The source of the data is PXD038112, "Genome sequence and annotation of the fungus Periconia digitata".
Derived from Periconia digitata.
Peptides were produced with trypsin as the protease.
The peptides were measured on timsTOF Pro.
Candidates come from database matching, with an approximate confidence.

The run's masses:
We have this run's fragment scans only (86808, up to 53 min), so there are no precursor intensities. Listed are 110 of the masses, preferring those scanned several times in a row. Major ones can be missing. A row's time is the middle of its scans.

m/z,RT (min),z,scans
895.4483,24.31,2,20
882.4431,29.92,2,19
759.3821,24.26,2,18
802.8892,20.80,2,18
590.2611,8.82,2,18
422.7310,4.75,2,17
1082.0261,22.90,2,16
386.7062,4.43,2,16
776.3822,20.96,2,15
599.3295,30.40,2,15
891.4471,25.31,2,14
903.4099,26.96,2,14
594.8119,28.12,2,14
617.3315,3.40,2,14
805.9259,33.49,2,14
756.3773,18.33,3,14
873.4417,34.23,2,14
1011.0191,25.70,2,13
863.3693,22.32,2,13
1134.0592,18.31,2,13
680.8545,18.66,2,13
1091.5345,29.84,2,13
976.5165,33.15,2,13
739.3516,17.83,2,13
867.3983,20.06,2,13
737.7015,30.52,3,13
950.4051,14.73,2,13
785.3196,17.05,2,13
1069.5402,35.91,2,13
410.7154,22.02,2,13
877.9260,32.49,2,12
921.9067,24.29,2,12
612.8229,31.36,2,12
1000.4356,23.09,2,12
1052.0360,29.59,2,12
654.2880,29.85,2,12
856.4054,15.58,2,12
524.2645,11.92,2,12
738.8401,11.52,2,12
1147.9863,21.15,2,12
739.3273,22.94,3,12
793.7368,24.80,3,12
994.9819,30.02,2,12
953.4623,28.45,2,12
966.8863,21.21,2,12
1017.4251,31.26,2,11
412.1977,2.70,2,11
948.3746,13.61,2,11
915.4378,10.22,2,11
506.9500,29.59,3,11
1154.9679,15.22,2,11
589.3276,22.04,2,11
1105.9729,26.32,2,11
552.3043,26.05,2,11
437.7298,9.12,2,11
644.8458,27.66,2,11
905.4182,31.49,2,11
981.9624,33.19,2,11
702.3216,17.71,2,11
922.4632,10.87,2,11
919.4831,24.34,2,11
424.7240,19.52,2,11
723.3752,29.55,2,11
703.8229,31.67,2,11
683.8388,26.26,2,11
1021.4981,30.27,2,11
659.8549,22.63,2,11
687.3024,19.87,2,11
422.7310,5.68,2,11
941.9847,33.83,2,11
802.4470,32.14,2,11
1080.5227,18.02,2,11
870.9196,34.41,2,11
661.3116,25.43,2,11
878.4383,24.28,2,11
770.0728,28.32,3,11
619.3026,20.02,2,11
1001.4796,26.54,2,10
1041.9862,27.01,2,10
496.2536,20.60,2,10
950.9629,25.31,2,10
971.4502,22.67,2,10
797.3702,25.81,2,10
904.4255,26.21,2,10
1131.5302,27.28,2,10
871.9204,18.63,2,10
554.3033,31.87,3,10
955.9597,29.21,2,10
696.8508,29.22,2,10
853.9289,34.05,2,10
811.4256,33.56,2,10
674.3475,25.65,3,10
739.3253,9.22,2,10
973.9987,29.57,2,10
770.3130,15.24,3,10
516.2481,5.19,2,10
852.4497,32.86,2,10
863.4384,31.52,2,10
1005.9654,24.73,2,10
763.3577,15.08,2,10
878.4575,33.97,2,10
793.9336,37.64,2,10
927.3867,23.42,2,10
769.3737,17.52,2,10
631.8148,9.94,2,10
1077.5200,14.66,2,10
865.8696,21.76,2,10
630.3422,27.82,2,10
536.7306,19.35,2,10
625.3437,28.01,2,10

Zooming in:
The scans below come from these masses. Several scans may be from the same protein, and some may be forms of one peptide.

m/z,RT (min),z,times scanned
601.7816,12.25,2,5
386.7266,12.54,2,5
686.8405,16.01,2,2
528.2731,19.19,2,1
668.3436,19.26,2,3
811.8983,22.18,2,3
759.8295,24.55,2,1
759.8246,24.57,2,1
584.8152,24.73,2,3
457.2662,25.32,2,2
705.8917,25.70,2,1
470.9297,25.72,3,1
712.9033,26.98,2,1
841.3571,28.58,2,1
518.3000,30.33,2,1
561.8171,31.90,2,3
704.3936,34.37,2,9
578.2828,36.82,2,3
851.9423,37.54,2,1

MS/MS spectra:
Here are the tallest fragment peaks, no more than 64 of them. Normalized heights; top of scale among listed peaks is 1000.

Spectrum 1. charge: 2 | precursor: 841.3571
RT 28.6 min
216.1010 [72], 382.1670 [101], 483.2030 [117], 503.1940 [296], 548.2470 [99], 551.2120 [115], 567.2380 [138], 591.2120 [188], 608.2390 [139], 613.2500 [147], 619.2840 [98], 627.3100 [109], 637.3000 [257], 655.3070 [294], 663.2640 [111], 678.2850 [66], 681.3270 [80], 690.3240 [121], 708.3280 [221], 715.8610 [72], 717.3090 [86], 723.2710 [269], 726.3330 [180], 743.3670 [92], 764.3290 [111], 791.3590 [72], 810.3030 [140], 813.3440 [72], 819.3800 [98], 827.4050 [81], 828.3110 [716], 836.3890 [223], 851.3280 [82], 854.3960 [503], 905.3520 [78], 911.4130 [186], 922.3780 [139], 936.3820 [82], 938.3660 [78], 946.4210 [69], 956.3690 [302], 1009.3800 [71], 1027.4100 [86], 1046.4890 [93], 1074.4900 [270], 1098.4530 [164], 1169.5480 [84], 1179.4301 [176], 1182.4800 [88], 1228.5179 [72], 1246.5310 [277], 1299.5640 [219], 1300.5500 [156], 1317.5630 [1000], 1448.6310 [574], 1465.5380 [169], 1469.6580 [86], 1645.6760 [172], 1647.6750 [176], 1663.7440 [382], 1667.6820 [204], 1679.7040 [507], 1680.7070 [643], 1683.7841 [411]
Identified fragments: y5 551.21, y6 608.24, y8 828.31, y9 956.37, y10 1027.41, y11 1098.45, y13 1300.55, b6 655.31, b7 726.33, b8 854.40, b9 911.41, b10 1074.49, b12 1246.53, b13 1317.56, b14 1448.63, y2-H2O 216.10, y6-NH3 591.21, y8-H2O 810.30, y9-H2O 938.37, y12-NH3 1182.48, b6-H2O 637.30, b7-H2O 708.33, b8-H2O 836.39, b12-H2O 1228.52, b13-H2O 1299.56, a6 627.31, a10 1046.49
Rank 1: YFATTAAQGYGDAMQS, probability 0.99
Source protein: Protein phosphatase PP2A regulatory subunit A (PDIGIT_LOCUS5966, A0A9W4UAX8)

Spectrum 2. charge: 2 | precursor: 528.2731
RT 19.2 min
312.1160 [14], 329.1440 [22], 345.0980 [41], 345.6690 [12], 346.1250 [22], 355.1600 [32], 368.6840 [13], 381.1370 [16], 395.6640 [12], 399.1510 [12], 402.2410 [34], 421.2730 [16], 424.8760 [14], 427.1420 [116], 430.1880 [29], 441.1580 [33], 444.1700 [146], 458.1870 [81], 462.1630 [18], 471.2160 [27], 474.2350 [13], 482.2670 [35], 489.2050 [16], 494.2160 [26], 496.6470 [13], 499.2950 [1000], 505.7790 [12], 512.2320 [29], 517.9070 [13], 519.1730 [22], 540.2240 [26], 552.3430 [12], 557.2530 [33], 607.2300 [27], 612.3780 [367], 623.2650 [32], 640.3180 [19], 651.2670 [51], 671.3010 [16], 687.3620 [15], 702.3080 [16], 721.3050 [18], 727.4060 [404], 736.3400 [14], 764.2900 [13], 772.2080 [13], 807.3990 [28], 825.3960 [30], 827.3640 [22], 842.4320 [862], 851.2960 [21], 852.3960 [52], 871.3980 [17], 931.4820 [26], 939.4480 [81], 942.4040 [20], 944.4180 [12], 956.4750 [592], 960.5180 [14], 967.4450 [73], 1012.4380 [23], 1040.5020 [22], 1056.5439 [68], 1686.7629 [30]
Identified fragments: y3 402.24, y4 499.30, y5 612.38, y6 727.41, y7 842.43, y8 956.48, b3 329.14, b4 444.17, b5 557.25, y4-NH3 482.27, y8-NH3 939.45, b3-NH3 312.12, b4-NH3 427.14, b5-NH3 540.22, internal-NDDI 458.19
Rank 1: VNDDIPNIR, probability 0.99
Source protein: Protein phosphatase PP2A regulatory subunit A (PDIGIT_LOCUS5966, A0A9W4UAX8)

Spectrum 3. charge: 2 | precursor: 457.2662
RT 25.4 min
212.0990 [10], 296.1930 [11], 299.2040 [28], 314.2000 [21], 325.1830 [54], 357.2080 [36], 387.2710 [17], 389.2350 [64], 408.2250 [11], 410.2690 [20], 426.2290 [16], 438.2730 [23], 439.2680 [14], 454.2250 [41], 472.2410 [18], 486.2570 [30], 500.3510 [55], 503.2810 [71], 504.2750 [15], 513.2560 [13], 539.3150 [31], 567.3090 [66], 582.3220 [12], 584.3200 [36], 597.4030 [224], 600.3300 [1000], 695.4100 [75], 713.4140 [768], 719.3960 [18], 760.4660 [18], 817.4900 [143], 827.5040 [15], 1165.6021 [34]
Identified fragments: y3 389.24, y4 503.28, y5 600.33, y6 713.41, y6^2+ 357.21, b3 314.20, y4-NH3 486.26, y5-H2O 582.32, y6-H2O 695.41, b3-H2O 296.19, internal-PN 212.10, internal-LPN 325.18, internal-PNLE 454.23
Rank 1: SILPNLEK, probability 0.99
Source protein: Protein phosphatase PP2A regulatory subunit A (PDIGIT_LOCUS5966, A0A9W4UAX8)

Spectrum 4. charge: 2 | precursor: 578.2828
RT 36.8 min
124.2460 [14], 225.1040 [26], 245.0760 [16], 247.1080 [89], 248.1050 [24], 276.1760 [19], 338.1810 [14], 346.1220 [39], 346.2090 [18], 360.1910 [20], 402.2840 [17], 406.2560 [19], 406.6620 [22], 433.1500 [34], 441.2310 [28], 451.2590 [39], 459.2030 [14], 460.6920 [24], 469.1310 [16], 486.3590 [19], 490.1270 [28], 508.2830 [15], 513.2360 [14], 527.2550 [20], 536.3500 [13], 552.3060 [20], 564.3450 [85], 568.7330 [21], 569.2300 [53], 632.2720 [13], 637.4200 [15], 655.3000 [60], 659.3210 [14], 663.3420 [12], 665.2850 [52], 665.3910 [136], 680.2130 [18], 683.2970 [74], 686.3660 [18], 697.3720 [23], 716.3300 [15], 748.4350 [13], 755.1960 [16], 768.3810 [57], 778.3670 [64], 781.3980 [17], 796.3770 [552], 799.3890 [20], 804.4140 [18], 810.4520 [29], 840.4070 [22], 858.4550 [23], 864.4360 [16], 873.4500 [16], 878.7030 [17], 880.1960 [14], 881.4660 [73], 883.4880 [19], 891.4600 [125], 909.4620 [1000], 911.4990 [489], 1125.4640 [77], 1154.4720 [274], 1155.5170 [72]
Identified fragments: y2 247.11, y3 360.19, y6 697.37, y7 810.45, y8 911.50, b2 245.08, b3 346.12, b4 459.20, b6 683.30, b7 796.38, b8 909.46, b6-H2O 665.29, b7-H2O 778.37, b8-H2O 891.46, a6 655.30, a7 768.38, a8 881.47, internal-ISH 338.18
Rank 1: DETISHLLPM, probability 0.98
Source protein: Protein phosphatase PP2A regulatory subunit A (PDIGIT_LOCUS5966, A0A9W4UAX8)

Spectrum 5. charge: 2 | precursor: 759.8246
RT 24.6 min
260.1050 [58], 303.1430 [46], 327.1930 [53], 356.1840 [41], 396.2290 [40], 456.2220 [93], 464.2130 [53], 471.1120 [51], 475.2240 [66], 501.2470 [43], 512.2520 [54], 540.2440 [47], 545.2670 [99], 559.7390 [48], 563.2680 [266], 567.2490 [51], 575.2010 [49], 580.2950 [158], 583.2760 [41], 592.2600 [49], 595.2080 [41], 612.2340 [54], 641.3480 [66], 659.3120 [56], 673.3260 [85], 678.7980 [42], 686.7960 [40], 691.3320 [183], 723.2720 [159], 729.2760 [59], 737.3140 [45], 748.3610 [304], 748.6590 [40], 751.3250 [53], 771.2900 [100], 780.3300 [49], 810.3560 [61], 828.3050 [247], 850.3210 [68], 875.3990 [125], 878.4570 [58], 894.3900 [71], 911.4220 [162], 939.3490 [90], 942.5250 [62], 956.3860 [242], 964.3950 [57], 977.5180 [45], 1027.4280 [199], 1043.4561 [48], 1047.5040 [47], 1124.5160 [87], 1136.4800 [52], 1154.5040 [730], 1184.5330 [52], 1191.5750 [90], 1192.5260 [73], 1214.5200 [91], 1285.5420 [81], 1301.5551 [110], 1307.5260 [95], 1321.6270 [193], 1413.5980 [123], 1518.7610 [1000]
Relative to scan 1, this peptide measures about 163.06 Da lighter. Shared peaks include that scan's y8, y9 and y10. Moved by the same mass: that scan's b7 to 563.27 (b6 here), b8 to 691.33 (b7 here), b9 to 748.36 (b8 here), b10 to 911.42 (b9 here), b13 to 1154.50 (b12 here).
Identified fragments: y7 771.29, y8 828.31, y9 956.39, y10 1027.43, b6 563.27, b7 691.33, b8 748.36, b9 911.42, b12 1154.50, b13 1285.54, b14 1413.60, y9-NH3 939.35, b6-H2O 545.27, b7-H2O 673.33, b9-NH3 894.39, b12-H2O 1136.48, precursor-NH3^2+ 751.33
Rank 1: FATTAAQGYGDAMQS, probability 0.99
Source protein: Protein phosphatase PP2A regulatory subunit A (PDIGIT_LOCUS5966, A0A9W4UAX8)

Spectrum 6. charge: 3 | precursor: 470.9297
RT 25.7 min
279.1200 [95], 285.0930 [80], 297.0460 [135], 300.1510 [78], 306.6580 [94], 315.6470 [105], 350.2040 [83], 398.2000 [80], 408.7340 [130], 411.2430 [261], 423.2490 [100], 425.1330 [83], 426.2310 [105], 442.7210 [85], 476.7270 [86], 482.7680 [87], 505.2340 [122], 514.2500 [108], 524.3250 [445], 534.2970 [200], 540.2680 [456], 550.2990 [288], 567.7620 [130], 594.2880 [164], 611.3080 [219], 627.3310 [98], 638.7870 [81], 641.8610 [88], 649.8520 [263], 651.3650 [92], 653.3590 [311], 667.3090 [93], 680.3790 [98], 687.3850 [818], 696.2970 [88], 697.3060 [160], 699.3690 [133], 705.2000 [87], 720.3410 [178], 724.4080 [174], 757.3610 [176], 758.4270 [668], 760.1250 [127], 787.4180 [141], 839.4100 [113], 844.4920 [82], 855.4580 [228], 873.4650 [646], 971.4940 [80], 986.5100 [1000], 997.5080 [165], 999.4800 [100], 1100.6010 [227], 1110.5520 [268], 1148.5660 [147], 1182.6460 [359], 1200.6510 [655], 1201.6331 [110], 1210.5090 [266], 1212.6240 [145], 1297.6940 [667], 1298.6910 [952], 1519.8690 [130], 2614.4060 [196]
Identified fragments: y3 411.24, y4 524.33, y5 687.39, y6 758.43, y8 986.51, y9^2+ 550.30, y10 1200.65, y11 1297.69, b6 653.36, y10-H2O 1182.65, internal-PTLN 426.23, internal-PTLNNA 611.31, y11 13C 1298.69
Rank 1: IPTLNNAYIHVR, probability 0.99
Source protein: Uncharacterized protein (PDIGIT_LOCUS3671, A0A9W4UAE5)

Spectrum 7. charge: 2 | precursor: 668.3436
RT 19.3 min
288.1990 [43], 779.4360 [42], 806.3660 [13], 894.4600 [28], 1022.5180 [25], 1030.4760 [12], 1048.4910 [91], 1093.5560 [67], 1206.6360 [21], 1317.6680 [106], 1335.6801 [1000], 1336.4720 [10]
Identified fragments: nothing assigned
Rank 1: no reliable match

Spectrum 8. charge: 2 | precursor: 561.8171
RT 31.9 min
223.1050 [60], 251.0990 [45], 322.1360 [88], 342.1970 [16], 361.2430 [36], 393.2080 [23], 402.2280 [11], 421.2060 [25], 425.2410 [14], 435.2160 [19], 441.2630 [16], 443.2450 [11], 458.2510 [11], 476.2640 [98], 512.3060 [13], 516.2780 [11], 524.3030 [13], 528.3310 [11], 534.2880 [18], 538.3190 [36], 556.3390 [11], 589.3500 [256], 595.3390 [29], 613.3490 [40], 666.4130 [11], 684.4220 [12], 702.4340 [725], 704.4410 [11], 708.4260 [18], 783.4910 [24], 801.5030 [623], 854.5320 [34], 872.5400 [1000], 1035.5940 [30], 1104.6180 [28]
Identified fragments: y3 361.24, y4 476.26, y5 589.35, y6 702.43, y7 801.50, y8 872.54, y9 1035.59, b2 251.10, b3 322.14, b4 421.21, b5 534.29, y4-H2O 458.25, y6-H2O 684.42, y7-H2O 783.49, y8-H2O 854.53, b5-H2O 516.28, a2 223.11, a4 393.21, internal-LID 342.20, internal-LIDT 443.25
Rank 1: SYAVLIDTLK, probability 0.99
Source protein: Protein phosphatase PP2A regulatory subunit A (PDIGIT_LOCUS5966, A0A9W4UAX8)

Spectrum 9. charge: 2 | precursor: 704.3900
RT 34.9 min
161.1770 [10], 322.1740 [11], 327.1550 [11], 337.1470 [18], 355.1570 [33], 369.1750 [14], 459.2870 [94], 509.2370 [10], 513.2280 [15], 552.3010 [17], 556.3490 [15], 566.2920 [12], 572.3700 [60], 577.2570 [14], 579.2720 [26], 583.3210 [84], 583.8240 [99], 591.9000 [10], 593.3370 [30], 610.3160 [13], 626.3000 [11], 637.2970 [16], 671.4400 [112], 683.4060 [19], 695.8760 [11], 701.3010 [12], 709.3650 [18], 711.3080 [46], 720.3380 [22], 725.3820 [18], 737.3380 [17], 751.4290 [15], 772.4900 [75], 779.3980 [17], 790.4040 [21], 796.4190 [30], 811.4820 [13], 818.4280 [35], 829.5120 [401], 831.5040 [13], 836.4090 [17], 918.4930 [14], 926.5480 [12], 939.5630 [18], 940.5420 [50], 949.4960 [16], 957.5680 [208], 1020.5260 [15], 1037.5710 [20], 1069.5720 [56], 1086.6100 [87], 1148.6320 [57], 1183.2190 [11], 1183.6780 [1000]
Identified fragments: y4 459.29, y5 572.37, y6 671.44, y7 772.49, y8 829.51, y9 957.57, y10 1086.61, y11 1183.68, b3 322.17, b5 579.27, b7 737.34, b8 836.41, b9 949.50, b10 1020.53, y8-H2O 811.48, y9-H2O 939.56, y9-NH3 940.54, y10-NH3 1069.57, y11-H2O^2+ 583.32, y11-NH3^2+ 583.82, precursor-NH3^2+ 695.88, internal-PEQ-H2O 337.15, internal-PEQ 355.16, internal-PEQGT 513.23
Rank 1: [Gln->pyro-Glu]-QLPEQGTVLALQK, probability 0.99
Source protein: Protein phosphatase PP2A regulatory subunit A (PDIGIT_LOCUS5966, A0A9W4UAX8)

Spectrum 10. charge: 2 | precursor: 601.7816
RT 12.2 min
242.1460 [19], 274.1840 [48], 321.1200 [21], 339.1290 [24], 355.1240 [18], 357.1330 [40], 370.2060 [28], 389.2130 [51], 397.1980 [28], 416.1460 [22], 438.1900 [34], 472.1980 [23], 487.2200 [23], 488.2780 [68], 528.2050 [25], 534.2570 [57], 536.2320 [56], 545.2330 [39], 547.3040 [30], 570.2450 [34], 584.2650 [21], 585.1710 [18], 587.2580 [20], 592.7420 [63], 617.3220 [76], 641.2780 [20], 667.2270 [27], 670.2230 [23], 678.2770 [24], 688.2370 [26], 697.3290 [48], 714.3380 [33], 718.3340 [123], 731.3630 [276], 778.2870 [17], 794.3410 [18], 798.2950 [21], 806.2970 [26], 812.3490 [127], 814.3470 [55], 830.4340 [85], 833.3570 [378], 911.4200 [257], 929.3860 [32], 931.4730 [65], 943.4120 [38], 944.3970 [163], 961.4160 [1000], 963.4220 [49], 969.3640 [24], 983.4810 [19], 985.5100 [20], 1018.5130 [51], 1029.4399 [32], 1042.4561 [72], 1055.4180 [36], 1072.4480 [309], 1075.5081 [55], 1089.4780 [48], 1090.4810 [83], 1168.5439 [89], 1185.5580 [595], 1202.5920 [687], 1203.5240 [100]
Identified fragments: y2 274.18, y3 389.21, y4 488.28, y6 718.33, y7 833.36, y8 961.42, y9 1089.48, y9^2+ 545.23, b2 242.15, b3 370.21, b7 814.35, b8 929.39, y8-H2O 943.41, y8-NH3 944.40, y8-H2O^2+ 472.20, y9-NH3 1072.45, y9-H2O^2+ 536.23
Rank 1: LQQDDDVDVR, probability 0.99
Source protein: Protein phosphatase PP2A regulatory subunit A (PDIGIT_LOCUS5966, A0A9W4UAX8)
Probable co-eluting peptide: QGSTVNAEELR (2+, m/z 602.30): y5 617.32, y6 731.36, y7 830.43, y8 931.47, y9 1018.51

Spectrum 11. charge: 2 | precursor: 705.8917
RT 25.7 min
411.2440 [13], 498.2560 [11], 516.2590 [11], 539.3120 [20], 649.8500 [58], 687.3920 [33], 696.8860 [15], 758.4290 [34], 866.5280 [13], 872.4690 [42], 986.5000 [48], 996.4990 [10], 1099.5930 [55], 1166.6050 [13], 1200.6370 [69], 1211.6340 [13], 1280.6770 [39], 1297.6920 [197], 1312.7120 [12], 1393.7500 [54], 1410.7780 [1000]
Same neutral mass as scan 6, in a different charge state and at about the same time. Recurring here: scan 6's y3, y5, y6, y8, y10 and y11.
Identified fragments: y3 411.24, y5 687.39, y6 758.43, y7 872.47, y8 986.50, y9 1099.59, y10 1200.64, y11 1297.69, b5 539.31, y11-NH3 1280.68, precursor-H2O^2+ 696.89, precursor 1410.78
Rank 1: IPTLNNAYIHVR, probability 0.99
Source protein: Uncharacterized protein (PDIGIT_LOCUS3671, A0A9W4UAE5)

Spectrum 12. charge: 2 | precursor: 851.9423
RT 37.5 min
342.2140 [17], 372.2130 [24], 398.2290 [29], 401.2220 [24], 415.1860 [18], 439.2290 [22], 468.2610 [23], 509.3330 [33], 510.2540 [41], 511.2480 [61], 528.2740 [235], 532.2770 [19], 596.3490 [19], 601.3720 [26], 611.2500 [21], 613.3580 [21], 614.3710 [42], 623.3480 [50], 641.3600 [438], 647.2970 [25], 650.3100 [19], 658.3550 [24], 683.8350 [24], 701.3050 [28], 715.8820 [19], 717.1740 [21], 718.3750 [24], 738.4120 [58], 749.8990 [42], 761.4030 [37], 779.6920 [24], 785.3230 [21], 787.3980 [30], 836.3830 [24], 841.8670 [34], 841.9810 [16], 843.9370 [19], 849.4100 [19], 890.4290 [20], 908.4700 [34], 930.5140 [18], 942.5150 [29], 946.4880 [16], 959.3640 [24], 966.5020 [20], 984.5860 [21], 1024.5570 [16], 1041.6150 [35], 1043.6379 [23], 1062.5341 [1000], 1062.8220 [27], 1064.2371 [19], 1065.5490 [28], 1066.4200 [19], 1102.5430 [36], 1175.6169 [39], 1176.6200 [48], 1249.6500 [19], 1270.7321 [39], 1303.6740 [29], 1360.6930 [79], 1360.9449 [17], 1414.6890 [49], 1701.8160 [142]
Identified fragments: y5 601.37, y6 761.40, y7 908.47, y9 1062.53, y10 1175.62, y11 1303.67, y12 1360.69, b6 528.27, b7 641.36, b8 738.41, b10 942.52, b11 1102.54, y13-NH3 1414.69, b6-NH3 511.25, b7-H2O 623.35, y10 13C 1176.62
Rank 1: SAIAGQIPGFC[Carbamidomethyl]ALLER, probability 0.99
Source protein: Protein phosphatase PP2A regulatory subunit A (PDIGIT_LOCUS5966, A0A9W4UAX8)

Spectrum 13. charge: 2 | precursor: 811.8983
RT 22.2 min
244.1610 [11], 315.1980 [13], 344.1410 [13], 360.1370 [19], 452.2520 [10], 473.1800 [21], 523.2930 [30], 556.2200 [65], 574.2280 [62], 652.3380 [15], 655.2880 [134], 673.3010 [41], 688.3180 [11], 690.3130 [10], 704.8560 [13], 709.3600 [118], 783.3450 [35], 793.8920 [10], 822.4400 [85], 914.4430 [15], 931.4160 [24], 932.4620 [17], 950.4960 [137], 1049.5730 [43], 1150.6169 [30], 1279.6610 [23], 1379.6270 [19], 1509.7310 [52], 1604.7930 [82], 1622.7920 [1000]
Identified fragments: y2 244.16, y3 315.20, y4 452.25, y5 523.29, y6 652.34, y7 709.36, y8 822.44, y9 950.50, y10 1049.57, y11 1150.62, y12 1279.66, y13^2+ 704.86, y14 1509.73, b3 344.14, b4 473.18, b5 574.23, b6 673.30, b8 914.44, b13 1379.63, b13^2+ 690.31, b5-H2O 556.22, b6-H2O 655.29, b7-H2O 783.35, precursor 1622.79, internal-TEE 360.14
Rank 1: [Acetyl]-ATEETVQLGEAHAPK, probability 0.99
Source protein: Uncharacterized protein (PDIGIT_LOCUS3671, A0A9W4UAE5)

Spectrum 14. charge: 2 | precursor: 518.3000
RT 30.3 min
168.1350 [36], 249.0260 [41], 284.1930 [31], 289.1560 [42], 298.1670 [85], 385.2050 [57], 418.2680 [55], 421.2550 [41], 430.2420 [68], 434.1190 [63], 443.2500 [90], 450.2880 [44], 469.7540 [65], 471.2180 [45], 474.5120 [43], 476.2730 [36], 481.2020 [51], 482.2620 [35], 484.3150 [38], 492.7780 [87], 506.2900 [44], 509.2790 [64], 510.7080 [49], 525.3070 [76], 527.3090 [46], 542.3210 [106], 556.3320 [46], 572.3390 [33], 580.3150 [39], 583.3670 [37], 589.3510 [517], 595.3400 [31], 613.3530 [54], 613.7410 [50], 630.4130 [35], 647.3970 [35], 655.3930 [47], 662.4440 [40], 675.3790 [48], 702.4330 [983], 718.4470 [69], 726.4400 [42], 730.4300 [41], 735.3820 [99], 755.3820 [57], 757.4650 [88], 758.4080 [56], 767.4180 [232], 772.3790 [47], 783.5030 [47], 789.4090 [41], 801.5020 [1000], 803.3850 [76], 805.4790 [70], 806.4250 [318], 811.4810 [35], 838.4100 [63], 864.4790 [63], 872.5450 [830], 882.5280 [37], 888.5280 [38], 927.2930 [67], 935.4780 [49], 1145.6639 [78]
Against scan 8, the neutral mass is about 87.03 Da lighter. The peaks in common include that scan's y4, y5, y6, y7 and y8.
Identified fragments: y4 476.27, y5 589.35, y6 702.43, y7 801.50, y8 872.55, b6 675.38, y5-NH3 572.34, y7-H2O 783.50, b7-H2O 758.41, internal-LIDT 443.25
Rank 1: YAVLIDTLK, probability 0.99
Source protein: Protein phosphatase PP2A regulatory subunit A (PDIGIT_LOCUS5966, A0A9W4UAX8)

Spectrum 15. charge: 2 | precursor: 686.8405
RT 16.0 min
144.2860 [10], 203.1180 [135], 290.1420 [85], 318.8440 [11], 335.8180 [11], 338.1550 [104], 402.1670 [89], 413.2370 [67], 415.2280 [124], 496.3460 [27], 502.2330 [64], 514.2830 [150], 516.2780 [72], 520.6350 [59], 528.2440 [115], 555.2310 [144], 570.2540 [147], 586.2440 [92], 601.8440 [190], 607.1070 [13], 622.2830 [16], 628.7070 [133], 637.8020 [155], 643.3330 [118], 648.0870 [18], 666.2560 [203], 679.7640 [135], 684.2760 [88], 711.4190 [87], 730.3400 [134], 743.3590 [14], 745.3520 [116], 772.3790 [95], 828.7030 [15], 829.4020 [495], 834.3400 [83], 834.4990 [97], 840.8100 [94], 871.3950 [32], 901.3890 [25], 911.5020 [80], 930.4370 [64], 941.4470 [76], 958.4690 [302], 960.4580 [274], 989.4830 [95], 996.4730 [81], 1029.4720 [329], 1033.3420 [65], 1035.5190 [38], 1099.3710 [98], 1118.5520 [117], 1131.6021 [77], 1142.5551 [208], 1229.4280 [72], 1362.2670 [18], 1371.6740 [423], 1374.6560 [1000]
Identified fragments: nothing assigned
Rank 1: not identified

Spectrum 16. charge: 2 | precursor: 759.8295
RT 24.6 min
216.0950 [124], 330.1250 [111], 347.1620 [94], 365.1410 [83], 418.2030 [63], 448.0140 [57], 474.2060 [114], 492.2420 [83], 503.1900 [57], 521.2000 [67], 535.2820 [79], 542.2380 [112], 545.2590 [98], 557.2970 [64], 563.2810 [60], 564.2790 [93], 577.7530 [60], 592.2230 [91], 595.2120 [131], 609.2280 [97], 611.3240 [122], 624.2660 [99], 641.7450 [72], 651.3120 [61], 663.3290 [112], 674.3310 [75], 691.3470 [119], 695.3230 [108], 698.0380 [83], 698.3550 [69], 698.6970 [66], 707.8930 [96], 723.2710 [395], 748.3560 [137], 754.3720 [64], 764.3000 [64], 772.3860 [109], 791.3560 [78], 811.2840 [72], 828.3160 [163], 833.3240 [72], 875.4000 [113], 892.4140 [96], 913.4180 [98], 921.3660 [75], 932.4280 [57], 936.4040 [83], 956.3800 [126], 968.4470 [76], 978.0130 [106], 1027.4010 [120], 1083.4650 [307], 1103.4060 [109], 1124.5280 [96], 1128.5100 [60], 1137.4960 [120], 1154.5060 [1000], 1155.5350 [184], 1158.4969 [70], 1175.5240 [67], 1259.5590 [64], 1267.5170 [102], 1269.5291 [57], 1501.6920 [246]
The same precursor as scan 5 and at about the same time. Shared peaks include scan 5's b6, b7, b8, b12, y8 and y9.
Identified fragments: y8 828.32, y9 956.38, y10 1027.40, b5 492.24, b6 563.28, b7 691.35, b8 748.36, b10 968.45, b11 1083.47, b12 1154.51, y2-H2O 216.10, y8-NH3 811.28, b12-NH3 1137.50, b13-H2O 1267.52, a6 535.28
Rank 1: FATTAAQGYGDAMQS, probability 0.99
Source protein: Protein phosphatase PP2A regulatory subunit A (PDIGIT_LOCUS5966, A0A9W4UAX8)

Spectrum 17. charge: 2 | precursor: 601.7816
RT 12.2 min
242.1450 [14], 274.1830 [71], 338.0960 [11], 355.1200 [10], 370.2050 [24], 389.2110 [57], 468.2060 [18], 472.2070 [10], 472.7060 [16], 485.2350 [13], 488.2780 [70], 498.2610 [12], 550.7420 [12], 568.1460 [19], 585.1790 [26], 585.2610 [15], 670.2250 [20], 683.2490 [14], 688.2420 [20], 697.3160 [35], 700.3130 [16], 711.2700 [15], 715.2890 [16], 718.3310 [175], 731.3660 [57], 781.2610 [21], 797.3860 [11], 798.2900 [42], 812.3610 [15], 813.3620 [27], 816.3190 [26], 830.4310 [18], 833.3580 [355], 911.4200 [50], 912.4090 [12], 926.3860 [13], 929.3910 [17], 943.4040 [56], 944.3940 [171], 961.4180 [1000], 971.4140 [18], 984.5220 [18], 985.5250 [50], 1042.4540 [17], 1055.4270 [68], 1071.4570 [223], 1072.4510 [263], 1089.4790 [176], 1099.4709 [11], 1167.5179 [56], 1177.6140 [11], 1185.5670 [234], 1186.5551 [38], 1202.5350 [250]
The same precursor as scan 10 and at about the same time. Recurring here: that scan's b8, y2, y3, y4, y6, y7, y8 and y9.
Identified fragments: y2 274.18, y3 389.21, y4 488.28, y6 718.33, y7 833.36, y8 961.42, y9 1089.48, b2 242.15, b3 370.21, b4 485.24, b6 715.29, b8 929.39, y6-H2O 700.31, y7-NH3 816.32, y8-H2O 943.40, y8-NH3 944.39, y8-H2O^2+ 472.21, y8-NH3^2+ 472.71, y9-H2O 1071.46, y9-NH3 1072.45, b4-NH3 468.21
Rank 1: LQQDDDVDVR, probability 0.99
Source protein: Protein phosphatase PP2A regulatory subunit A (PDIGIT_LOCUS5966, A0A9W4UAX8)

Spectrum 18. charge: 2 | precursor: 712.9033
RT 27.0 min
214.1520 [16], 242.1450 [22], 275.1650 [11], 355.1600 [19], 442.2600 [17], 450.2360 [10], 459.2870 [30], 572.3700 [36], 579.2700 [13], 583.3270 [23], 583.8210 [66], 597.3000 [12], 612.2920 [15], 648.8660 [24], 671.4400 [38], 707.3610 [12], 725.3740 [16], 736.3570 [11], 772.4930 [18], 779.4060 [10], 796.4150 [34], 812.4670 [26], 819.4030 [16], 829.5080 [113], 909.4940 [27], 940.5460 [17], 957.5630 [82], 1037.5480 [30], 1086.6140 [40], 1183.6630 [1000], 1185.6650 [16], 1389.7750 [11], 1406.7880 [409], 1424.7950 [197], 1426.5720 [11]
Compared with scan 9, this peptide measures about 17.03 Da heavier. Shared peaks include that scan's y4, y5, y6, y7, y8, y9, y10 and y11. Moved by the same mass: that scan's b10 to 1037.55.
Identified fragments: y2 275.17, y4 459.29, y5 572.37, y6 671.44, y7 772.49, y8 829.51, y9 957.56, y10 1086.61, y11 1183.66, y12^2+ 648.87, b2 242.15, b10 1037.55, y4-NH3 442.26, y8-NH3 812.47, y9-NH3 940.55, y11-H2O^2+ 583.33, y11-NH3^2+ 583.82, b4-H2O 450.24, b5-NH3 579.27, b7-H2O 736.36, a2 214.15, precursor 1424.80, internal-PEQ 355.16, internal-PEQGTV 612.29
Rank 1: QLPEQGTVLALQK, probability 0.99
Source protein: Protein phosphatase PP2A regulatory subunit A (PDIGIT_LOCUS5966, A0A9W4UAX8)

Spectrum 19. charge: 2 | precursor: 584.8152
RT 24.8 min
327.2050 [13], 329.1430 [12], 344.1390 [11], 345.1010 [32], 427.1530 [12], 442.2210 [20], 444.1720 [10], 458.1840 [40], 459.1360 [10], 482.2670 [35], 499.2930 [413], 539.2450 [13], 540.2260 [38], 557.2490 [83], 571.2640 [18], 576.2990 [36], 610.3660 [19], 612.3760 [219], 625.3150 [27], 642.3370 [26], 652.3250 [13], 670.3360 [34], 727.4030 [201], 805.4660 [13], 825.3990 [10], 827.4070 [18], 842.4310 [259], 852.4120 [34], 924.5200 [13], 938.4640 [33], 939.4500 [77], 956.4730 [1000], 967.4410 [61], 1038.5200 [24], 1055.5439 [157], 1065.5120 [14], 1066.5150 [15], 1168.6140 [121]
Relative to scan 2, the neutral mass is about 113.08 Da heavier. The peaks in common include that scan's y4, y5, y6, y7 and y8. Shifted by that mass: that scan's b3 to 442.22 (b4 here), b4 to 557.25 (b5 here), b5 to 670.34 (b6 here).
Identified fragments: y4 499.29, y5 612.38, y6 727.40, y7 842.43, y8 956.47, y9 1055.54, b3 327.21, b4 442.22, b5 557.25, b6 670.34, y4-NH3 482.27, y7-NH3 825.40, y8-H2O 938.46, y8-NH3 939.45, y9-NH3 1038.52, b5-H2O 539.25, b5-NH3 540.23, b6-H2O 652.33, a6 642.34, precursor-NH3^2+ 576.30, internal-VND 329.14, internal-NDD 345.10, internal-VNDD 444.17, internal-NDDI 458.18
Rank 1: LVNDDIPNIR, probability 0.99
Source protein: Protein phosphatase PP2A regulatory subunit A (PDIGIT_LOCUS5966, A0A9W4UAX8)

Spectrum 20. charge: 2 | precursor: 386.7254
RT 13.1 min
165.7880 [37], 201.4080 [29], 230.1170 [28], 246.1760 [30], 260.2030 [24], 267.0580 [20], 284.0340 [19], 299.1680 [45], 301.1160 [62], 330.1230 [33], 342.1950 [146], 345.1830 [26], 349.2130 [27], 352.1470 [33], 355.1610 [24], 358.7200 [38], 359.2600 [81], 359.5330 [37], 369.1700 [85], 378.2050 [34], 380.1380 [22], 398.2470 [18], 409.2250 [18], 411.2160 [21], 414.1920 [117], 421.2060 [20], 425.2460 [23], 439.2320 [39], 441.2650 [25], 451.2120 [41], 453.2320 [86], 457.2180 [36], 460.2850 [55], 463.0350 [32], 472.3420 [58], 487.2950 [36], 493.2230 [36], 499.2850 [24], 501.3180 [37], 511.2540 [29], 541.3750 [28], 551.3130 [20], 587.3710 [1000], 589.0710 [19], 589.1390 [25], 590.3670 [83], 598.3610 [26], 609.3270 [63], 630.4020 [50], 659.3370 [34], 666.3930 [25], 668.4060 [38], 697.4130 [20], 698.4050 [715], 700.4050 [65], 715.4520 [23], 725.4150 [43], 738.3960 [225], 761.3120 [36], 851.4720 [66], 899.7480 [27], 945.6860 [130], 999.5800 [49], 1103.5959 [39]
Identified fragments: y2 246.18, y3 359.26, y4 472.34, y5 587.37, b4 414.19, y6-H2O 697.41, y6-NH3 698.41, y6-H2O^2+ 349.21, internal-DLI 342.20, internal-DLIV 441.27
Rank 1: GQDLIVK, probability 0.40
Source protein: Protein phosphatase PP2A regulatory subunit A (PDIGIT_LOCUS5966, A0A9W4UAX8), if the peptide is right

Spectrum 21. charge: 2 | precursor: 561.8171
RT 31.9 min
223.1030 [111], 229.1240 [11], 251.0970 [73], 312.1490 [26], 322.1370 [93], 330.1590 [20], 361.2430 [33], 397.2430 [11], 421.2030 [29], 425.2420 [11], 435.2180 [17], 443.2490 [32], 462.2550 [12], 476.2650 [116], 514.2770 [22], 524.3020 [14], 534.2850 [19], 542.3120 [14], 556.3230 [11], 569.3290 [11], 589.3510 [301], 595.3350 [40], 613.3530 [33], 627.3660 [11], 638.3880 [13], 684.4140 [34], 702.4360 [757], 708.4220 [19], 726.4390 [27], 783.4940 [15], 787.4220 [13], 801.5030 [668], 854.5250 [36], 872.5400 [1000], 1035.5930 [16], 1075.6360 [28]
Same precursor as scan 8 and at about the same time. Recurring here: scan 8's b5, y3, y4, y5, y6, y7, y8 and y9.
Identified fragments: y3 361.24, y4 476.27, y5 589.35, y6 702.44, y7 801.50, y8 872.54, y9 1035.59, b2 251.10, b3 322.14, b4 421.20, b5 534.29, y6-H2O 684.41, y7-H2O 783.49, y8-H2O 854.53, a2 223.10, internal-LIDT 443.25
Rank 1: SYAVLIDTLK, probability 0.99
Source protein: Protein phosphatase PP2A regulatory subunit A (PDIGIT_LOCUS5966, A0A9W4UAX8)

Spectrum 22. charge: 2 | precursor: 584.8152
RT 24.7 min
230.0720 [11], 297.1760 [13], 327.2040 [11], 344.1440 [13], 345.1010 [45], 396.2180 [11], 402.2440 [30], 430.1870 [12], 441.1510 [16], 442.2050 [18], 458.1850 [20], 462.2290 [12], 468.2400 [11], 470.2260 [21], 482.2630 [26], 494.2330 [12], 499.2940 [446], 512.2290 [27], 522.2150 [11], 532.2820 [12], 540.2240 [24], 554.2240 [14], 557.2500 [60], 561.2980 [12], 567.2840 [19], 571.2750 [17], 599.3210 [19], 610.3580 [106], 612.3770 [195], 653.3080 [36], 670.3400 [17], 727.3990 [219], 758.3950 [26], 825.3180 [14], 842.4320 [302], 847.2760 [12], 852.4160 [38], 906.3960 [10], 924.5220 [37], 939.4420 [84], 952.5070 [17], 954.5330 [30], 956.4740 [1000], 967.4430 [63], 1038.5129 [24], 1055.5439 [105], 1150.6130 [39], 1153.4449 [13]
Same precursor as scan 19 and at about the same time. Recurring here: that scan's b5, b6, y4, y5, y6, y7, y8 and y9.
Identified fragments: y3 402.24, y4 499.29, y5 612.38, y6 727.40, y7 842.43, y8 956.47, y9 1055.54, b3 327.20, b5 557.25, b6 670.34, y4-NH3 482.26, y8-NH3 939.44, y8-NH3^2+ 470.23, y9-NH3 1038.51, b5-NH3 540.22, b6-NH3 653.31, internal-DDI 344.14, internal-NDD 345.10, internal-NDDI 458.19
Rank 1: LVNDDIPNIR, probability 0.99
Source protein: Protein phosphatase PP2A regulatory subunit A (PDIGIT_LOCUS5966, A0A9W4UAX8)

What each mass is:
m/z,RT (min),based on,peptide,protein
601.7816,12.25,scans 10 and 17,LQQDDDVDVR,Protein phosphatase PP2A regulatory subunit A (A0A9W4UAX8)
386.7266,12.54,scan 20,GQDLIVK (only a guess),"Protein phosphatase PP2A regulatory subunit A (A0A9W4UAX8), if the peptide is right"
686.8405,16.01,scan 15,unknown,-
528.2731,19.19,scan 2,VNDDIPNIR,Protein phosphatase PP2A regulatory subunit A (A0A9W4UAX8)
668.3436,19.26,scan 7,unknown,-
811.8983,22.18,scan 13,[Acetyl]-ATEETVQLGEAHAPK,Uncharacterized protein (A0A9W4UAE5)
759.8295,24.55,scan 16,FATTAAQGYGDAMQS,Protein phosphatase PP2A regulatory subunit A (A0A9W4UAX8)
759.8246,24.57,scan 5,FATTAAQGYGDAMQS,Protein phosphatase PP2A regulatory subunit A (A0A9W4UAX8)
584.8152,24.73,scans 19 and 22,LVNDDIPNIR,Protein phosphatase PP2A regulatory subunit A (A0A9W4UAX8)
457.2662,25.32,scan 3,SILPNLEK,Protein phosphatase PP2A regulatory subunit A (A0A9W4UAX8)
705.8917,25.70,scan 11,IPTLNNAYIHVR,Uncharacterized protein (A0A9W4UAE5)
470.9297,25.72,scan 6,IPTLNNAYIHVR,Uncharacterized protein (A0A9W4UAE5)
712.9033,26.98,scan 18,QLPEQGTVLALQK,Protein phosphatase PP2A regulatory subunit A (A0A9W4UAX8)
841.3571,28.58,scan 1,YFATTAAQGYGDAMQS,Protein phosphatase PP2A regulatory subunit A (A0A9W4UAX8)
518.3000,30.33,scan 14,YAVLIDTLK,Protein phosphatase PP2A regulatory subunit A (A0A9W4UAX8)
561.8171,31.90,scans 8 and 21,SYAVLIDTLK,Protein phosphatase PP2A regulatory subunit A (A0A9W4UAX8)
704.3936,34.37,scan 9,[Gln->pyro-Glu]-QLPEQGTVLALQK,Protein phosphatase PP2A regulatory subunit A (A0A9W4UAX8)
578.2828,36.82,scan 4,DETISHLLPM,Protein phosphatase PP2A regulatory subunit A (A0A9W4UAX8)
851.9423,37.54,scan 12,SAIAGQIPGFC[Carbamidomethyl]ALLER,Protein phosphatase PP2A regulatory subunit A (A0A9W4UAX8)

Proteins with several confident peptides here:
- Scans 1, 2, 3, 4, 5, 8, 9, 10, 12, 14, 16, 17, 18, 19, 21 and 22: 11 peptides of Protein phosphatase PP2A regulatory subunit A (PDIGIT_LOCUS5966, A0A9W4UAX8). These scans cover residues 301-316, 356-365, 525-534, 540-562 and 580-613 of its 613 residues. Scan 20 may belong here too.
- Scans 6, 11 and 13: 2 peptides of Uncharacterized protein (PDIGIT_LOCUS3671, A0A9W4UAE5). These scans cover residues 2-16 and 88-99 of its 152 residues.